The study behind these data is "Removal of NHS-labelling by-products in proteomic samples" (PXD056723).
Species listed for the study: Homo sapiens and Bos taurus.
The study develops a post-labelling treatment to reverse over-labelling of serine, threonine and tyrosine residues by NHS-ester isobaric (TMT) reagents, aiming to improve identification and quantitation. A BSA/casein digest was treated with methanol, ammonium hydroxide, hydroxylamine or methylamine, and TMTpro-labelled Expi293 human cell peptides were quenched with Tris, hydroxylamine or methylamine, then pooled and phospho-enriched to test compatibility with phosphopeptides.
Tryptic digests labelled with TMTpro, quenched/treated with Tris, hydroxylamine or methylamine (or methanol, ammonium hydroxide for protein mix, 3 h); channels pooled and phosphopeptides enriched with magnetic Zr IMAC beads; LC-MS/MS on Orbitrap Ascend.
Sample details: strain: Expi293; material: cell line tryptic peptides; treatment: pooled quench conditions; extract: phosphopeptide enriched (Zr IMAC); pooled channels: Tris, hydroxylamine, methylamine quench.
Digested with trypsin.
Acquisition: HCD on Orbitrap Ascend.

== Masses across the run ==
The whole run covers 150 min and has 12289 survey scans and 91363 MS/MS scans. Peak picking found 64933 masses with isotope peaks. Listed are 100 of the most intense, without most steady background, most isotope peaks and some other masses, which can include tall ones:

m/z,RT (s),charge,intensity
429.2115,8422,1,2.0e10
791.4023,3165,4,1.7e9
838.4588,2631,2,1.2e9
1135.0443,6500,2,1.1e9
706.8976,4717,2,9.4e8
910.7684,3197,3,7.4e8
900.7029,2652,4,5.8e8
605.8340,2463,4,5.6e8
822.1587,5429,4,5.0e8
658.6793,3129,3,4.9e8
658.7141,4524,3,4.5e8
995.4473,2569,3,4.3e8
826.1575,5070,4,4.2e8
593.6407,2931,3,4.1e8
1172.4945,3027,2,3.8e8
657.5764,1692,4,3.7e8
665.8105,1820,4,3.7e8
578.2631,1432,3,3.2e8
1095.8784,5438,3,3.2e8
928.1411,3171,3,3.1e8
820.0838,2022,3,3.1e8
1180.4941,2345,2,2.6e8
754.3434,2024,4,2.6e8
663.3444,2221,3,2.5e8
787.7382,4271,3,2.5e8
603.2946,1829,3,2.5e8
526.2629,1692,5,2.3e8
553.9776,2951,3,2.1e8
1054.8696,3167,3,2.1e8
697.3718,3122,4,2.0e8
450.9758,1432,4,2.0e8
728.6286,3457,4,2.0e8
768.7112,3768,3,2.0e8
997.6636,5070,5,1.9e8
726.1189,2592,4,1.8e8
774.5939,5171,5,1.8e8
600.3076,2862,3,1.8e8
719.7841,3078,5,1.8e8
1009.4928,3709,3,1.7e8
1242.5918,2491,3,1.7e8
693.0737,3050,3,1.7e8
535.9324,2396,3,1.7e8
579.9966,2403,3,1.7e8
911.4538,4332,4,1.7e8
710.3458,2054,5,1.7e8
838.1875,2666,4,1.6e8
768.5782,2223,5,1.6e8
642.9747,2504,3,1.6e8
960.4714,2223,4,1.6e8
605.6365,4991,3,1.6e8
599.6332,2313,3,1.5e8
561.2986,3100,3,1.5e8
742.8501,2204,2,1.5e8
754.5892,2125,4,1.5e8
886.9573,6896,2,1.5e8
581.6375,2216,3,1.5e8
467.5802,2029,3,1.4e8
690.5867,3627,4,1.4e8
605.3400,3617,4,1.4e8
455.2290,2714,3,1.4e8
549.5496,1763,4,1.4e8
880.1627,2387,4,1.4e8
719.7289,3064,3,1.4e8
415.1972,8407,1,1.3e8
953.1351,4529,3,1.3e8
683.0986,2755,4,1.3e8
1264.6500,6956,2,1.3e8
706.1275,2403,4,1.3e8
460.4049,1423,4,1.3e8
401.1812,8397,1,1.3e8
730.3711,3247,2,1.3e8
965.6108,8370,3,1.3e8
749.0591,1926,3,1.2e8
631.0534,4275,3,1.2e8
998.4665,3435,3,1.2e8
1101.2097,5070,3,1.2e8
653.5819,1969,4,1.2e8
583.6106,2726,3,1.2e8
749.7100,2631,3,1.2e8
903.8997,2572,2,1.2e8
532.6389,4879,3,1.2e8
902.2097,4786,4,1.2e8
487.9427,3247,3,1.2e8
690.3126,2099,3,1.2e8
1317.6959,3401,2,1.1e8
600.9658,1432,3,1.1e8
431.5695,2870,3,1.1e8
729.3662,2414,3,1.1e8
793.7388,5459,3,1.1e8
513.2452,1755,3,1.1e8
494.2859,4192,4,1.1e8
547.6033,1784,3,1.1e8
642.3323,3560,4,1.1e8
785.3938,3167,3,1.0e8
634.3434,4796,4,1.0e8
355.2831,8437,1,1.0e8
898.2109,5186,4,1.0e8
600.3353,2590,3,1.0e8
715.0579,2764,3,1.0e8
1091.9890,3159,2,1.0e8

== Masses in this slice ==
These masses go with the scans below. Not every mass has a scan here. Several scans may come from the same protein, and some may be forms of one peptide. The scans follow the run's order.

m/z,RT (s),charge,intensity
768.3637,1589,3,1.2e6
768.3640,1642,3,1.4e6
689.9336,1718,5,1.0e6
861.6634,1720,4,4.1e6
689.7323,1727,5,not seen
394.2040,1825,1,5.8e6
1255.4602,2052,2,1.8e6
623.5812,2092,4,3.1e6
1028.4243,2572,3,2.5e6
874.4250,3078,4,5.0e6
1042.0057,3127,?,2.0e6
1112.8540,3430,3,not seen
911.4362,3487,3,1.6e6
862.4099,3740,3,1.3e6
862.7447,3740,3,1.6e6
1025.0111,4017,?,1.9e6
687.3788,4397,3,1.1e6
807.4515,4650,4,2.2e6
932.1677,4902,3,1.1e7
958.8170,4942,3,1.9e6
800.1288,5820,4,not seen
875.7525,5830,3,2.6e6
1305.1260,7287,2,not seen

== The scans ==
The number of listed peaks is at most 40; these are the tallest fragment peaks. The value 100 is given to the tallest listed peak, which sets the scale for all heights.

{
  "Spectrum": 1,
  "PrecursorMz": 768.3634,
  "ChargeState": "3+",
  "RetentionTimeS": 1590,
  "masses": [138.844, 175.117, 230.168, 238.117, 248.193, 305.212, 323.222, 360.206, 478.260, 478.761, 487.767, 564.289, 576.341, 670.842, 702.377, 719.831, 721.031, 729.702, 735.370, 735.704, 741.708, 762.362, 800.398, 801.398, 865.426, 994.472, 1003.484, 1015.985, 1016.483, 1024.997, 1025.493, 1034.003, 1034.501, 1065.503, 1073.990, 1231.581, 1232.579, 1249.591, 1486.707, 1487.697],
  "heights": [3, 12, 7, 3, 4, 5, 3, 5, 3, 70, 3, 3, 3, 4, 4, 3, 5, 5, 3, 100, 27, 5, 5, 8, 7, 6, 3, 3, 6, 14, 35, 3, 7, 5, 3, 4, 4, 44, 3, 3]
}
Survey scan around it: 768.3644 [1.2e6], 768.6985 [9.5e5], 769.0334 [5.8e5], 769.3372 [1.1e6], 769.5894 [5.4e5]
Annotated peaks: y1 at 175.117, whole tag at 305.212, b4++ at 360.206, b7-H3PO4++ at 478.761, b11-H3PO4++ at 670.842, b4-NH3 at 702.377, b11++ at 719.831, precursor-H3PO4+++ at 735.704, precursor-H2O+++ at 762.362, y9 at 865.426, y10 at 994.472, y11 at 1065.503, y13-H2O at 1231.581, y13-H2O 13C at 1232.579, y13 at 1249.591, y16-H3PO4 at 1486.707
Top candidate: (+304.21)-GNSRPGT(+79.97)PSAEGGSTSSTLR
Probability correct: 90%
Source protein: General transcription factor IIF subunit 1 (GTF2F1, P35269)

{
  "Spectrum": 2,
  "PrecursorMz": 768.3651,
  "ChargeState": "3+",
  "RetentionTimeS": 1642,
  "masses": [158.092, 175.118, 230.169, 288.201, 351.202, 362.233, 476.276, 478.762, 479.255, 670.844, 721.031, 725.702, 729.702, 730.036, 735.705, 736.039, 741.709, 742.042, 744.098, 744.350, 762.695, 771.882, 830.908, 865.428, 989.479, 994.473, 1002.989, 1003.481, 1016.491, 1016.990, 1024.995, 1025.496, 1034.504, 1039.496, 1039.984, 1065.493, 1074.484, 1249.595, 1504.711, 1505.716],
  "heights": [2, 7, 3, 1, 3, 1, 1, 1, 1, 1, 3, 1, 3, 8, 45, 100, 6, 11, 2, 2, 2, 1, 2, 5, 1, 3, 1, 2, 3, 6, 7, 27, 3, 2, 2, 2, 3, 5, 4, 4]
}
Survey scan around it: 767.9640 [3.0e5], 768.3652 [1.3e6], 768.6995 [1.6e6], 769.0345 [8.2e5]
The same precursor as scan 1. A modification may sit on another residue here, which would move the fragments between the two sites. Recurring here: scan 1's y1, y9, y10 and y13.
Annotated peaks: y1-NH3 at 158.092, y1 at 175.118, y2 at 288.201, b4-H3PO4++ at 351.202, b1 at 362.233, b2 at 476.276, b7-H3PO4++ at 478.762, b11-H3PO4++ at 670.844, precursor-H3PO4+++ at 735.705, precursor-H3PO4+++ 13C at 736.039, y16-NH3++ at 744.350, precursor-NH3+++ at 762.695, y17++ at 830.908, y9 at 865.428, y10 at 994.473, y13 at 1249.595, y16 at 1504.711, y16 13C at 1505.716
Top candidate: (+304.21)-GNS(+79.97)RPGTPSAEGGSTSSTLR
Probability correct: 90%
Source protein: General transcription factor IIF subunit 1 (GTF2F1, P35269)

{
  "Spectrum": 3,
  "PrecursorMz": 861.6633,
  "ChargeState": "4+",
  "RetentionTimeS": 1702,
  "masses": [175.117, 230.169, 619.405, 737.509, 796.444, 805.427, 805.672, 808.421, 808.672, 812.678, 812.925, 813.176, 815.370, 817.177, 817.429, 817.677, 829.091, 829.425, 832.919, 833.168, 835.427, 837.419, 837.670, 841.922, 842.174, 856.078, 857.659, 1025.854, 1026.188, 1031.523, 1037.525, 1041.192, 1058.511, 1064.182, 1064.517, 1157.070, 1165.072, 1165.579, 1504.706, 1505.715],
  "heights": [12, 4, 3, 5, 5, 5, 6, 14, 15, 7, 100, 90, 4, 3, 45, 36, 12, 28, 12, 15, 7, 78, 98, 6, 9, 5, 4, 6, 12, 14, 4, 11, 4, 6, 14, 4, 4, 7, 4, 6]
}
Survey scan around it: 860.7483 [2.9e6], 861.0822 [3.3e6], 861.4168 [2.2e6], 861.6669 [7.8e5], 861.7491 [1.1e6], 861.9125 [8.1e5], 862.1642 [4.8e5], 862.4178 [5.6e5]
Annotated peaks: no ion series assigned
Top candidate: no confident match

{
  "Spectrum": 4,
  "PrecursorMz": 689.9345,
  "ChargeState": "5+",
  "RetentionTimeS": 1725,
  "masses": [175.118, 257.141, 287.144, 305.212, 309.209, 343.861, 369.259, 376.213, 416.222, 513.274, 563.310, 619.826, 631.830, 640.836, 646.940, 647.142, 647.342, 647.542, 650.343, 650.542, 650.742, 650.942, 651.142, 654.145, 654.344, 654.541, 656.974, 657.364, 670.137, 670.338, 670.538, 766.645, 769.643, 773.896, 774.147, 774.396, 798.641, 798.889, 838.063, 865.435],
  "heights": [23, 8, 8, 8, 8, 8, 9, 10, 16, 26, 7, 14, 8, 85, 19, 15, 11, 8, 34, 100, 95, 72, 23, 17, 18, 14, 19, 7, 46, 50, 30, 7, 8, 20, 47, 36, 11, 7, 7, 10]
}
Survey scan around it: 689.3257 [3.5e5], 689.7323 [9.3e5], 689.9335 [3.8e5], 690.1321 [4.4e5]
Annotated peaks: no ion series assigned
Top candidate: unknown

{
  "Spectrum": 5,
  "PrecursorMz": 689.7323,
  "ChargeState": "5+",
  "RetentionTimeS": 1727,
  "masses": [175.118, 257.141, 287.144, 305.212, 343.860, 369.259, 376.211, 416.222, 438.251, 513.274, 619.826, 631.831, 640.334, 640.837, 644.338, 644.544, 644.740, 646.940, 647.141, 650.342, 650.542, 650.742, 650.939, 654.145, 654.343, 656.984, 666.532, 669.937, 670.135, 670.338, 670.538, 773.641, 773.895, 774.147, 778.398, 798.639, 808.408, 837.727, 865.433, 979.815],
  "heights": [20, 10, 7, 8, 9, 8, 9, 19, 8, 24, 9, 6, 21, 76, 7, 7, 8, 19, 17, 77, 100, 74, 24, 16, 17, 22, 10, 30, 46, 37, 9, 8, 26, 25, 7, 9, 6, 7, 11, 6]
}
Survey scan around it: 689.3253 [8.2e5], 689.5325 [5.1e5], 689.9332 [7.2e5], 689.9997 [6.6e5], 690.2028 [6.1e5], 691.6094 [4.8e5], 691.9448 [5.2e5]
Annotated peaks: no ion series assigned
Top candidate: no reliable match

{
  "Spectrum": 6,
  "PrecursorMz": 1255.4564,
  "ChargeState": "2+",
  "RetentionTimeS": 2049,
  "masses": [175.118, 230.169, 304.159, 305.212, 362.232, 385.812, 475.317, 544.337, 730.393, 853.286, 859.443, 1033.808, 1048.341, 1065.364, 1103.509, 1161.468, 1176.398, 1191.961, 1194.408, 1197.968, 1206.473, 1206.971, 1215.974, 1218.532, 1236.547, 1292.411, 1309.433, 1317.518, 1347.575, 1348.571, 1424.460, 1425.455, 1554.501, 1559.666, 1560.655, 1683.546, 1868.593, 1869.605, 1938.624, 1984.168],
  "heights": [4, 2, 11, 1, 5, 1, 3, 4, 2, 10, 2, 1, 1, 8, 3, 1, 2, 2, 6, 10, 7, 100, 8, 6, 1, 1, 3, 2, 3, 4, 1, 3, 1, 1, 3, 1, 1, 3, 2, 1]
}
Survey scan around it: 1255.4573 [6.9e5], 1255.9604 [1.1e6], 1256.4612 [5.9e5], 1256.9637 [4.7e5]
Annotated peaks: y1 at 175.118, y2 at 304.159, whole tag at 305.212, b1 at 362.232, b2 at 475.317, b3-H3PO4 at 544.337, b5-H3PO4 at 730.393, y6 at 853.286, b6-H3PO4 at 859.443, y8-NH3 at 1048.341, y8 at 1065.364, b8-H3PO4 at 1103.509, y9-H2O at 1176.398, y9 at 1194.408, precursor-H3PO4++ at 1206.473, b9-H3PO4 at 1218.532, y10-NH3 at 1292.411, y10 at 1309.433, b10-H3PO4 at 1347.575, b10-H3PO4 13C at 1348.571, y11 at 1424.460, b12-H3PO4 at 1559.666, y15 at 1868.593
Top candidate: (+304.21)-GLS(+79.97)GEEEDDEPDC(+57.02)C(+57.02)NDER
Probability correct: 99%
Source protein: Putative ATP-dependent RNA helicase DHX57 (DHX57, Q6P158)

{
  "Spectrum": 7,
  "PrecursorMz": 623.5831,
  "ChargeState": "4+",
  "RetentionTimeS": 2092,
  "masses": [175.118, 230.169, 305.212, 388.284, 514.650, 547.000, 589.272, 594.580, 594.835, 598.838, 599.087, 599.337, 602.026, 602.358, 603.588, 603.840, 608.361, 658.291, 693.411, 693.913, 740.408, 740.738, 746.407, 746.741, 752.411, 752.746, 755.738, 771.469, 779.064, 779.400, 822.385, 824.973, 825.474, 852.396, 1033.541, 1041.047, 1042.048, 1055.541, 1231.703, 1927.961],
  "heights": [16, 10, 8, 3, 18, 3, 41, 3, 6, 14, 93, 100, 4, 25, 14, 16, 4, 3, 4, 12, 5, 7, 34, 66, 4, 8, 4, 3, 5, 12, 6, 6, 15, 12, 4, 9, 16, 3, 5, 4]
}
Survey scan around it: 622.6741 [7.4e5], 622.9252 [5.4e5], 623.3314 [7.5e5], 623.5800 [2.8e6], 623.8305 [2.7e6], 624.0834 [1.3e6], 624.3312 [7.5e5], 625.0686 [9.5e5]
Annotated peaks: y1 at 175.118, whole tag at 305.212, b6+++ at 514.650, b7+++ at 547.000, y5 at 589.272, precursor-H3PO4++++ at 599.087, precursor-H3PO4++++ 13C at 599.337, y6-H3PO4 at 658.291, b6++ at 771.469, y8-H3PO4 at 852.396
Top candidate: (+304.21)-GK(+304.21)GEK(+304.21)EPPS(+79.97)PGMER
Probability correct: 90%
Source protein: Ribosomal RNA processing protein 1 homolog A (RRP1, P56182)

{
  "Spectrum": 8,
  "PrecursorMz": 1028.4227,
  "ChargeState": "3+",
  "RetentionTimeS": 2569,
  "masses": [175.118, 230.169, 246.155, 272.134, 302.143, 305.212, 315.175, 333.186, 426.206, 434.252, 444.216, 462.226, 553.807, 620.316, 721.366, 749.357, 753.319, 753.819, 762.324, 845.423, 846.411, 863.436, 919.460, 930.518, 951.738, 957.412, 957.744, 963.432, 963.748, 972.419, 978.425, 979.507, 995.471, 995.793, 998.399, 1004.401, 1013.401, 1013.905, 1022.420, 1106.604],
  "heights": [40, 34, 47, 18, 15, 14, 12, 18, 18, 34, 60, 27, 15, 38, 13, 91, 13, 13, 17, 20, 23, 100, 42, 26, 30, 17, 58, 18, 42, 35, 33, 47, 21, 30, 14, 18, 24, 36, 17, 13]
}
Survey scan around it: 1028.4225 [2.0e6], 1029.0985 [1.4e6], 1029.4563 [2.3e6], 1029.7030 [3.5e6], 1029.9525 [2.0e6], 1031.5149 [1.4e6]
Annotated peaks: no ion series assigned
Top candidate: no peptide assigned

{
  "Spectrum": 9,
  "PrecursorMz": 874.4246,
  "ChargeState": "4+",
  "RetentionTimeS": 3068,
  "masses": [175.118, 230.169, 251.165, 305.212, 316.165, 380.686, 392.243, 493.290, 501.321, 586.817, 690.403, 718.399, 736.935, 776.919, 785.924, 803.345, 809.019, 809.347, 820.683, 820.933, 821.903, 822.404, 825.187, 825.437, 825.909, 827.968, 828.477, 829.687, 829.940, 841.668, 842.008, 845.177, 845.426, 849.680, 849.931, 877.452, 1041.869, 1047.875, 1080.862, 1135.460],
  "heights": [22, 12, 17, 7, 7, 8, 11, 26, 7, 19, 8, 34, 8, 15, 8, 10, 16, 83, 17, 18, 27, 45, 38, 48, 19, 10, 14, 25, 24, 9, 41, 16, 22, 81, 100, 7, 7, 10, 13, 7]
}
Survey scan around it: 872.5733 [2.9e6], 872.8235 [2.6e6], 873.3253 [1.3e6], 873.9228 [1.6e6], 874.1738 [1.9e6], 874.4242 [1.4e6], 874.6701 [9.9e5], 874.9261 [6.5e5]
Annotated peaks: y1 at 175.118, y4++ at 251.165, whole tag at 305.212, b1 at 392.243, b2 at 493.290, y4 at 501.321, y10++ at 586.817, a4 at 690.403, b4 at 718.399, y15++ at 821.903, y15++ 13C at 822.404
Top candidate: (+304.21)-STPQPPS(+79.97)GK(+304.21)TT(+79.97)PNSGDVQVTEDAVRR selected as M+2
Probability correct: 55%
Other contenders: (+304.21)-STPQPPSGK(+304.21)T(+79.97)T(+79.97)PNSGDVQVTEDAVRR selected as M+2 - 20%; (+304.21)-STPQPPS(+79.97)GK(+304.21)T(+79.97)TPNSGDVQVTEDAVRR selected as M+2 - 10%
Source protein: General transcription factor IIF subunit 1 (GTF2F1, P35269)

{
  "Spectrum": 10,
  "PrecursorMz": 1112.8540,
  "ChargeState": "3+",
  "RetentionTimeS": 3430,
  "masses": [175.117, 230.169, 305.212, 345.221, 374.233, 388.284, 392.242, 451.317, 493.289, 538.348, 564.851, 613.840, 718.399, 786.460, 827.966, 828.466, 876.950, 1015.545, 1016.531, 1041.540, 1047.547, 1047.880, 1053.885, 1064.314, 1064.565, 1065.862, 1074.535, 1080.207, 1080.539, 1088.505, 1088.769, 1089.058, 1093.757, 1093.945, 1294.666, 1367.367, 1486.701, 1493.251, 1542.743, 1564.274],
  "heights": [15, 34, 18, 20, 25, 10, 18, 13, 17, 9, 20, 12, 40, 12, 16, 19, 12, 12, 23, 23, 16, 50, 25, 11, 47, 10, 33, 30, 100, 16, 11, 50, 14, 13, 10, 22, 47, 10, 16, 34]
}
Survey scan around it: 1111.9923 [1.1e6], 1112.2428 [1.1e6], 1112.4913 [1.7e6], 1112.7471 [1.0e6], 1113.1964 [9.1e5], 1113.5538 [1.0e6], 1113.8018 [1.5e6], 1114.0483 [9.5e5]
Annotated peaks: y1 at 175.117, whole tag at 305.212, y3 at 345.221, b1 at 392.242, b2 at 493.289, b4 at 718.399, b11-H3PO4++ at 876.950, y9 at 1016.531, precursor-H3PO4+++ at 1080.207, precursor-H3PO4+++ 13C at 1080.539, y14 at 1486.701
Top candidate: (+304.21)-STPQPPS(+79.97)GK(+304.21)TT(+79.97)PNSGDVQVTEDAVR
Probability correct: 65%
Other contenders: (+304.21)-STPQPPSGK(+304.21)T(+79.97)T(+79.97)PNSGDVQVTEDAVR - 15%; (+304.21)-STPQPPS(+79.97)GK(+304.21)T(+79.97)TPNSGDVQVTEDAVR - 5%
Source protein: General transcription factor IIF subunit 1 (GTF2F1, P35269)

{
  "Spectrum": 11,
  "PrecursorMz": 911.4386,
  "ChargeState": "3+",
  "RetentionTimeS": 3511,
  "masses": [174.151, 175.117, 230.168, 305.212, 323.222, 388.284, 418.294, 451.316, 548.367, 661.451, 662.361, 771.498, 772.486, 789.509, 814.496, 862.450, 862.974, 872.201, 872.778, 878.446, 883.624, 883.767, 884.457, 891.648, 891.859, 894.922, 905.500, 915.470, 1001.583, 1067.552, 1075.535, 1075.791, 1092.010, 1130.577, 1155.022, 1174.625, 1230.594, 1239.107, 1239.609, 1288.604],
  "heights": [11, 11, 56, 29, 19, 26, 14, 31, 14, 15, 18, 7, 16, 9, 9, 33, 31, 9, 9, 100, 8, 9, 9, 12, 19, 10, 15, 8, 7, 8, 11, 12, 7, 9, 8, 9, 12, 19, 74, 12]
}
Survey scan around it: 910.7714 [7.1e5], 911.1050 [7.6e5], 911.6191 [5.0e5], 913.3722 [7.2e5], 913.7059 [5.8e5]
Annotated peaks: y1 at 175.117, whole tag at 305.212, y8 at 862.450, b12++ at 878.446, y11 at 1239.609
Top candidate: (+304.21)-SLNPMFNHTM(+15.99)VYDGFGPTDLR
Probability correct: 20%
Other contenders: (+304.21)-SLNPM(+15.99)FNHTMVYDGFGPTDLR - 20%; (+304.21)-SC(+57.02)NSHDEQC(+57.02)REIFGEGAK(+304.21) - 15%
Source protein: Synaptotagmin-like protein 1 (SYTL1, E1BBK9, Bos taurus), if the peptide is right

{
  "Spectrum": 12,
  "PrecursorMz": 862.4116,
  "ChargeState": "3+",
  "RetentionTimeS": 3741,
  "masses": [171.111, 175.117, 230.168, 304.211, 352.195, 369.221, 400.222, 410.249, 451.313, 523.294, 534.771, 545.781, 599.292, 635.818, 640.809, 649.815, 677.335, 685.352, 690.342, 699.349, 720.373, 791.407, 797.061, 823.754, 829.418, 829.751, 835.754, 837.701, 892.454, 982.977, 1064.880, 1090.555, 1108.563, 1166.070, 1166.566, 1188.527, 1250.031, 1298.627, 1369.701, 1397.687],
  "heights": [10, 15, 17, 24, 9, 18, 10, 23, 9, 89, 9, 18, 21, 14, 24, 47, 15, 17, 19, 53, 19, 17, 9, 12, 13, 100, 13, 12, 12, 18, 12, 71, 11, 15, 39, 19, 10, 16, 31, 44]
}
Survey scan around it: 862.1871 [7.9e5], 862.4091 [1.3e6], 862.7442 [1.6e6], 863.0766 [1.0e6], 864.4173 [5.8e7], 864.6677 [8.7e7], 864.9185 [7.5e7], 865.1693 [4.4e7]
Annotated peaks: y1 at 175.117, y3-NH3 at 352.195, y3 at 369.221, y5 at 523.294, b5++ at 534.771, y12-H3PO4++ at 545.781, b6++ at 599.292, b7-H2O++ at 640.809, b7++ at 649.815, b8-H2O++ at 690.342, b8++ at 699.349, y8-H3PO4 at 720.373, y9-H3PO4 at 791.407, precursor-H3PO4+++ at 829.751, y10-H3PO4 at 892.454, b15-H3PO4++ at 982.977, y12-H3PO4 at 1090.555, y12 at 1188.527, b7 at 1298.627, a8 at 1369.701, b8 at 1397.687
Top candidate: (+304.21)-RYWEEETVPTTAGAS(+79.97)PGPPR
Probability correct: 99%
Source protein: WD repeat-containing protein 46 (WDR46, O15213)

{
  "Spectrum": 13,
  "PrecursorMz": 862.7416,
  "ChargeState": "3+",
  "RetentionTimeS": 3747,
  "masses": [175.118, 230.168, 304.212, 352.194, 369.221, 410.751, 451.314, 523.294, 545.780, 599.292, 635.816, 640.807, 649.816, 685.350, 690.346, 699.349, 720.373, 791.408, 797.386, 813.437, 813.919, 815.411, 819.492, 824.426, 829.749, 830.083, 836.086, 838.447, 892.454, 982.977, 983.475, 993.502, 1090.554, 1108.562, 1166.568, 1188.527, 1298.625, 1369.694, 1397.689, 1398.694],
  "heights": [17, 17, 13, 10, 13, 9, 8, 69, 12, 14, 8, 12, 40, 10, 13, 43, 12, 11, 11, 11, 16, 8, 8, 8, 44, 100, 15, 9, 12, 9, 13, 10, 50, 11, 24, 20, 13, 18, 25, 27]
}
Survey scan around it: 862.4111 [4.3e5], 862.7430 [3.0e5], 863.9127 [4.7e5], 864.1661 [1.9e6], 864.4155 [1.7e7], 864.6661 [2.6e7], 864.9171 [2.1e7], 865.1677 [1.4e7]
Annotated peaks: y1 at 175.118, y3-NH3 at 352.194, y3 at 369.221, y5 at 523.294, y12-H3PO4++ at 545.780, b6++ at 599.292, b7-H2O++ at 640.807, b7++ at 649.816, b8-H2O++ at 690.346, b8++ at 699.349, y8-H3PO4 at 720.373, y9-H3PO4 at 791.408, precursor-H3PO4+++ at 829.749, precursor-H3PO4+++ 13C at 830.083, y10-H3PO4 at 892.454, b15-H3PO4++ at 982.977, b15-H3PO4++ 13C at 983.475, y11-H3PO4 at 993.502, y12-H3PO4 at 1090.554, y12 at 1188.527, b7 at 1298.625, a8 at 1369.694, b8 at 1397.689, b8 13C at 1398.694
Top candidate: (+304.21)-RYWEEETVPTTAGAS(+79.97)PGPPR selected as M+1
Probability correct: 99%
Source protein: WD repeat-containing protein 46 (WDR46, O15213)

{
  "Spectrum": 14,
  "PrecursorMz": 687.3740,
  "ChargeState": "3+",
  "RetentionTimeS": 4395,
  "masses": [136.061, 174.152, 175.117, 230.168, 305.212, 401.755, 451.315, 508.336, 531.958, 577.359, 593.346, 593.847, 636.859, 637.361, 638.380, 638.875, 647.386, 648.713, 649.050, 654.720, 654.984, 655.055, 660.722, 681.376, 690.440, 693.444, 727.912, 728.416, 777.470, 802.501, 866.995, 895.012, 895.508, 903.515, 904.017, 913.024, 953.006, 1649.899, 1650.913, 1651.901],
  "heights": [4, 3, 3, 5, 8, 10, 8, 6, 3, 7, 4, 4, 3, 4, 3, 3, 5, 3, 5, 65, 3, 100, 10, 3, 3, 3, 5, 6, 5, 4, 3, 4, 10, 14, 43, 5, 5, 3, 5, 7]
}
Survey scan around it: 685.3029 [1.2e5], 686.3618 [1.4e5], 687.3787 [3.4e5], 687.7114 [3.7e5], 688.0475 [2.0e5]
Annotated peaks: whole tag at 305.212, b4++ at 401.755, y1 at 451.315, y2 at 508.336, y3-H3PO4 at 577.359, b8++ at 593.346, b8++ 13C at 593.847, b9++ at 636.859, b9++ 13C at 637.361, precursor-H3PO4+++ at 654.720, precursor-H3PO4+++ 13C at 655.055, precursor-H2O+++ at 681.376, y4-H3PO4 at 690.440, b11-H3PO4++ at 727.912, b11-H3PO4++ 13C at 728.416, y5-H3PO4 at 777.470, b4 at 802.501
Top candidate: (+304.21)-LRLDTGPQSLS(+79.97)GK(+304.21)
Probability correct: 99%
Source protein: General transcription factor IIF subunit 1 (GTF2F1, P35269)

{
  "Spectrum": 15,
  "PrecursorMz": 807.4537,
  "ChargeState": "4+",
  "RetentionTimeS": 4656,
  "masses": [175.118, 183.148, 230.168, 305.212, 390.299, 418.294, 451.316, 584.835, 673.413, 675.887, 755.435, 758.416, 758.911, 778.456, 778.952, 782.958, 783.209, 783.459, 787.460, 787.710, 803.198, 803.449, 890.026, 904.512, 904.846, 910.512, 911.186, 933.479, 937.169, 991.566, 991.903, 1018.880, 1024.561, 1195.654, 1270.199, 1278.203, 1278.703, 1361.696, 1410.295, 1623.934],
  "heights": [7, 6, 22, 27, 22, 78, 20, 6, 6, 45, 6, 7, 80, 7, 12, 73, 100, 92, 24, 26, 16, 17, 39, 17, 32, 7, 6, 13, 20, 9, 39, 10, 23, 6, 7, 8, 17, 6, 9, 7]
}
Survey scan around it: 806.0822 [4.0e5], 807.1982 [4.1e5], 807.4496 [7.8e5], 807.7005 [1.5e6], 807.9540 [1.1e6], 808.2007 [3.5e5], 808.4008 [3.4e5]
Annotated peaks: whole tag at 305.212, a1 at 390.299, b1 at 418.294, y1 at 451.316, b10++ at 584.835, b4 at 673.413, b12-H3PO4++ at 675.887, precursor-H3PO4++++ at 782.958, precursor-H3PO4++++ 13C at 783.209, precursor-H3PO4++++ 13C2 at 783.459, precursor-NH3++++ at 803.198, precursor-NH3++++ 13C at 803.449, y10++ at 890.026, y21+++ at 937.169
Top candidate: (+304.21)-IPGTPGAGGRLS(+79.97)PENNQVLTK(+304.21)K(+304.21)
Probability correct: 90%
Source protein: Transcription initiation factor TFIID subunit 12 (TAF12, Q16514)

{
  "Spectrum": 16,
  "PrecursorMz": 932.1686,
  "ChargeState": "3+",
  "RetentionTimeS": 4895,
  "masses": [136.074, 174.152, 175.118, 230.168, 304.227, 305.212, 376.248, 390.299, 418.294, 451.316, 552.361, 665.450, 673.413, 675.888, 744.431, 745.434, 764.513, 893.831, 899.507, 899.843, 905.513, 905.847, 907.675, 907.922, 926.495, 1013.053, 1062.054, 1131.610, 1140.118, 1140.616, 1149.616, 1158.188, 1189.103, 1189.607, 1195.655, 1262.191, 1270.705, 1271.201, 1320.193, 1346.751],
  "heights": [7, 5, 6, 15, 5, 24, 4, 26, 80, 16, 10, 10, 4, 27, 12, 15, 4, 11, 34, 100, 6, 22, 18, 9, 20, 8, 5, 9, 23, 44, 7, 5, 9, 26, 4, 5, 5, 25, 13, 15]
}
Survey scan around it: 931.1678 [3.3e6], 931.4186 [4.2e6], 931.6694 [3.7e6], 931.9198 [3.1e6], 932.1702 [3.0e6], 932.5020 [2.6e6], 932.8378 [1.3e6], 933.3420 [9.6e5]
Relative to scan 15, the neutral mass is about 432.30 Da lighter. Shared peaks include scan 15's b1, b4 and y1.
Annotated peaks: whole tag at 305.212, a1 at 390.299, b1 at 418.294, y1 at 451.316, y2 at 552.361, y3 at 665.450, b4 at 673.413, b12-H3PO4++ at 675.888, y4 at 764.513, precursor-H3PO4+++ at 899.507, precursor-H3PO4+++ 13C at 899.843, precursor-NH3+++ at 926.495, y20-H3PO4++ at 1140.118, y20-H3PO4++ 13C at 1140.616, y20++ at 1189.103, y20++ 13C at 1189.607, y9 at 1346.751
Top candidate: (+304.21)-IPGTPGAGGRLS(+79.97)PENNQVLTK(+304.21)
Probability correct: 85%
Source protein: Transcription initiation factor TFIID subunit 12 (TAF12, Q16514)

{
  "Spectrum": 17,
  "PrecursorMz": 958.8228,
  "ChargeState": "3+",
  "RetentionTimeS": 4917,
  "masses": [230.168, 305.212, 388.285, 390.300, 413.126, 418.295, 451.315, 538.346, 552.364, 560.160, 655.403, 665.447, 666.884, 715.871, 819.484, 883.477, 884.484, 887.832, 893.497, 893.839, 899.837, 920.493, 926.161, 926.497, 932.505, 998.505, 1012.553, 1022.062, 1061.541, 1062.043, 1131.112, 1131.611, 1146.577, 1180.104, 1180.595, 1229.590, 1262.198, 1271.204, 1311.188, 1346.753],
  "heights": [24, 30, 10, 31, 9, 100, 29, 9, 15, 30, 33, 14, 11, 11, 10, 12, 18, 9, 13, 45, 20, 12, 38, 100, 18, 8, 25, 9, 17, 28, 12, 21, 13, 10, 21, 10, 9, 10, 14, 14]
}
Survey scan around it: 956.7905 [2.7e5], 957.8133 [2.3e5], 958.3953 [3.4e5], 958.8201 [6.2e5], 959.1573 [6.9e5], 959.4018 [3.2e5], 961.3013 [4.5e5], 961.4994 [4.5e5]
Against scan 16, the neutral mass is about 79.96 Da heavier. Recurring here: scan 16's b1, y1, y2, y3 and y9.
Annotated peaks: whole tag at 305.212, a1 at 390.300, b1 at 418.295, y1 at 451.315, y2 at 552.364, b4-H3PO4 at 655.403, y3 at 665.447, b12-H3PO4++ at 715.871, y13++ at 920.493, precursor-H3PO4+++ at 926.161, precursor-H3PO4+++ 13C at 926.497, y17-H3PO4++ at 1012.553, y17++ at 1061.541, y17++ 13C at 1062.043, y20-H3PO4++ at 1180.104, y20-H3PO4++ 13C at 1180.595, y9 at 1346.753
Top candidate: (+304.21)-IPGT(+79.97)PGAGGRLS(+79.97)PENNQVLTK(+304.21)
Probability correct: 90%
Source protein: Transcription initiation factor TFIID subunit 12 (TAF12, Q16514)

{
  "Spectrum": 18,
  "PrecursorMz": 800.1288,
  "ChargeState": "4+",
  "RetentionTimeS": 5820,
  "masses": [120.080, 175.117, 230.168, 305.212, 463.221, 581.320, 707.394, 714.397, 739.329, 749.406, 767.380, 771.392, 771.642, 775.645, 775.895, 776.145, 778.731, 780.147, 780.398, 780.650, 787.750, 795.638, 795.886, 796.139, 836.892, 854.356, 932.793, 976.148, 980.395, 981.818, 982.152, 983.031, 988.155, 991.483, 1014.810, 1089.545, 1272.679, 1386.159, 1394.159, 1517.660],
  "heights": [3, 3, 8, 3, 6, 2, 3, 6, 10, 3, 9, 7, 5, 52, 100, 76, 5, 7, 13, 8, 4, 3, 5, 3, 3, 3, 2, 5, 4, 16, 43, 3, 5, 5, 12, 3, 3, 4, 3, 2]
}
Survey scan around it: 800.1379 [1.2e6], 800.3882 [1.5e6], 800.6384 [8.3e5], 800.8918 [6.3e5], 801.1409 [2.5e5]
Annotated peaks: imm(F) at 120.080, y1 at 175.117, whole tag at 305.212, y5 at 463.221, b2 at 581.320, b10+++ at 707.394, b7++ at 714.397, y7 at 739.329, b4 at 767.380, precursor-H3PO4++++ at 775.645, precursor-H3PO4++++ 13C at 775.895, precursor-H3PO4++++ 13C2 at 776.145, precursor-H2O++++ at 795.638, precursor-NH3++++ at 795.886, precursor-NH3++++ 13C at 796.139, y13-H3PO4++ at 836.892, y8 at 854.356, y10-H3PO4 at 980.395
Top candidate: (+304.21)-FEADLK(+304.21)DK(+304.21)MEGS(+79.97)DFESSGGR
Probability correct: 90%
Source protein: Inhibitor of growth protein 5 (ING5, Q8WYH8)

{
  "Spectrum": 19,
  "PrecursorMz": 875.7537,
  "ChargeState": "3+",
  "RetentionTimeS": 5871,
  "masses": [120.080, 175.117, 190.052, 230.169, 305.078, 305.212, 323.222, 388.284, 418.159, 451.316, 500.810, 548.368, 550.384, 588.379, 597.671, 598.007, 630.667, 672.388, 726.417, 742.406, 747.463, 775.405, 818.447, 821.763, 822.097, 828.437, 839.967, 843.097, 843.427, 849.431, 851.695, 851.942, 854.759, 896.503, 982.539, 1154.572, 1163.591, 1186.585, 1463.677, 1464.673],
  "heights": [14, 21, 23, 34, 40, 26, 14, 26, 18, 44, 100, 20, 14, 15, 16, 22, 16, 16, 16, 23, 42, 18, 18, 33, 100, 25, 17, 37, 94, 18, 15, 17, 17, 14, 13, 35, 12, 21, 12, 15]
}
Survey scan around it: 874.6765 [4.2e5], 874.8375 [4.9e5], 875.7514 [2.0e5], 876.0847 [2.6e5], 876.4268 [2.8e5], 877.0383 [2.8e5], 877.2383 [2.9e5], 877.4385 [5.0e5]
Annotated peaks: imm(F) at 120.080, b1 at 190.052, b2 at 305.078, whole tag at 305.212, b3 at 418.159, y1 at 451.316, y7++ at 500.810, y11-H3PO4++ at 726.417, y5 at 747.463, y11++ at 775.405, precursor-H3PO4+++ at 843.097, precursor-H3PO4+++ 13C at 843.427
Top candidate: (+42.01)-M(+15.99)DLFGDLPEPERS(+79.97)PRPAAGK(+304.21)
Probability correct: 90%
Source protein: Integrin-linked kinase-associated serine/threonine phosphatase 2C (ILKAP, Q9H0C8)

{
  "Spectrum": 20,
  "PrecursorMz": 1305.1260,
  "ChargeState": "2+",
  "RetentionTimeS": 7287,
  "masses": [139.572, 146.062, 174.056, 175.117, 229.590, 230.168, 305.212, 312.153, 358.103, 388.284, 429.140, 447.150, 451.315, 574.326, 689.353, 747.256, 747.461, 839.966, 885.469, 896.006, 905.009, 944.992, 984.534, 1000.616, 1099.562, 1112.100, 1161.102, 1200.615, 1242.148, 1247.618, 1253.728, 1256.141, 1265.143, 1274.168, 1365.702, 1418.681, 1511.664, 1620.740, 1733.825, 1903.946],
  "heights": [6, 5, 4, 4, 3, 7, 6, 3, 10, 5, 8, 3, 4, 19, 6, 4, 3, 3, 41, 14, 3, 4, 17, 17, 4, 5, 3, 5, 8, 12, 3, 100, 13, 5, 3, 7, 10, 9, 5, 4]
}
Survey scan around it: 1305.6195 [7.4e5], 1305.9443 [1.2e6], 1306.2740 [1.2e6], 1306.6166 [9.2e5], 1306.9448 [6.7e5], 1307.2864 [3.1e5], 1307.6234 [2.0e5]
Annotated peaks: a1 at 146.062, b1 at 174.056, whole tag at 305.212, y1 at 451.315, y5 at 747.461, y14-H3PO4++ at 896.006, y14++ at 944.992, y7 at 1000.616, y18-H3PO4++ at 1112.100, precursor-H3PO4++ at 1256.141, b13-H3PO4 at 1511.664
Top candidate: (+42.01)-MDLFGDLPEPERS(+79.97)PRPAAGK(+304.21)
Probability correct: 90%
Source protein: Integrin-linked kinase-associated serine/threonine phosphatase 2C (ILKAP, Q9H0C8)

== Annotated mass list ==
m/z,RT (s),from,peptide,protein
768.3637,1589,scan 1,(+304.21)-GNSRPGT(+79.97)PSAEGGSTSSTLR,GTF2F1
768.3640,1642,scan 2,(+304.21)-GNS(+79.97)RPGTPSAEGGSTSSTLR,GTF2F1
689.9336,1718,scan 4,unknown,-
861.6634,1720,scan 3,unknown,-
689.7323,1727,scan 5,unknown,-
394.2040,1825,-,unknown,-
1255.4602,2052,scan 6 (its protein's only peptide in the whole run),(+304.21)-GLS(+79.97)GEEEDDEPDC(+57.02)C(+57.02)NDER,DHX57 (rests on one peptide)
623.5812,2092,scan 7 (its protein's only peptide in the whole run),(+304.21)-GK(+304.21)GEK(+304.21)EPPS(+79.97)PGMER,RRP1 (rests on one peptide)
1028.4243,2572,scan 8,unknown,-
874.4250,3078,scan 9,(+304.21)-STPQPPS(+79.97)GK(+304.21)TT(+79.97)PNSGDVQVTEDAVRR selected as M+2 (site uncertain),GTF2F1
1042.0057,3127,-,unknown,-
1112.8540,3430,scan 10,(+304.21)-STPQPPS(+79.97)GK(+304.21)TT(+79.97)PNSGDVQVTEDAVR (site uncertain),GTF2F1
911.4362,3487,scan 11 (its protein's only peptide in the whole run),(+304.21)-SLNPMFNHTM(+15.99)VYDGFGPTDLR (only a guess),"SYTL1, if the peptide is right (rests on one peptide)"
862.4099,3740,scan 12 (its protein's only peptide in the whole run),(+304.21)-RYWEEETVPTTAGAS(+79.97)PGPPR,WDR46 (rests on one peptide)
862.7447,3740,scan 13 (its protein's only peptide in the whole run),(+304.21)-RYWEEETVPTTAGAS(+79.97)PGPPR selected as M+1,WDR46 (rests on one peptide)
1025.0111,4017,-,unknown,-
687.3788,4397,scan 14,(+304.21)-LRLDTGPQSLS(+79.97)GK(+304.21),GTF2F1
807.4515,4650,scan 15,(+304.21)-IPGTPGAGGRLS(+79.97)PENNQVLTK(+304.21)K(+304.21),TAF12
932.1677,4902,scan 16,(+304.21)-IPGTPGAGGRLS(+79.97)PENNQVLTK(+304.21),TAF12
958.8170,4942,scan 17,(+304.21)-IPGT(+79.97)PGAGGRLS(+79.97)PENNQVLTK(+304.21),TAF12
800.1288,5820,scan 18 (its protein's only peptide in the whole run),(+304.21)-FEADLK(+304.21)DK(+304.21)MEGS(+79.97)DFESSGGR,ING5 (rests on one peptide)
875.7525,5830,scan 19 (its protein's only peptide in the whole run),(+42.01)-M(+15.99)DLFGDLPEPERS(+79.97)PRPAAGK(+304.21),ILKAP (rests on one peptide)
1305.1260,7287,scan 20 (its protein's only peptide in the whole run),(+42.01)-MDLFGDLPEPERS(+79.97)PRPAAGK(+304.21),ILKAP (rests on one peptide)

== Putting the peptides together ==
- Scans 1, 2, 9, 10 and 14: 4 peptides of General transcription factor IIF subunit 1 (GTF2F1, P35269). These scans cover residues 383-402 and 423-461 of its 517 residues.
- Scans 15, 16 and 17: 2 peptides of Transcription initiation factor TFIID subunit 12 (TAF12, Q16514). These scans cover residues 40-61 of its 161 residues.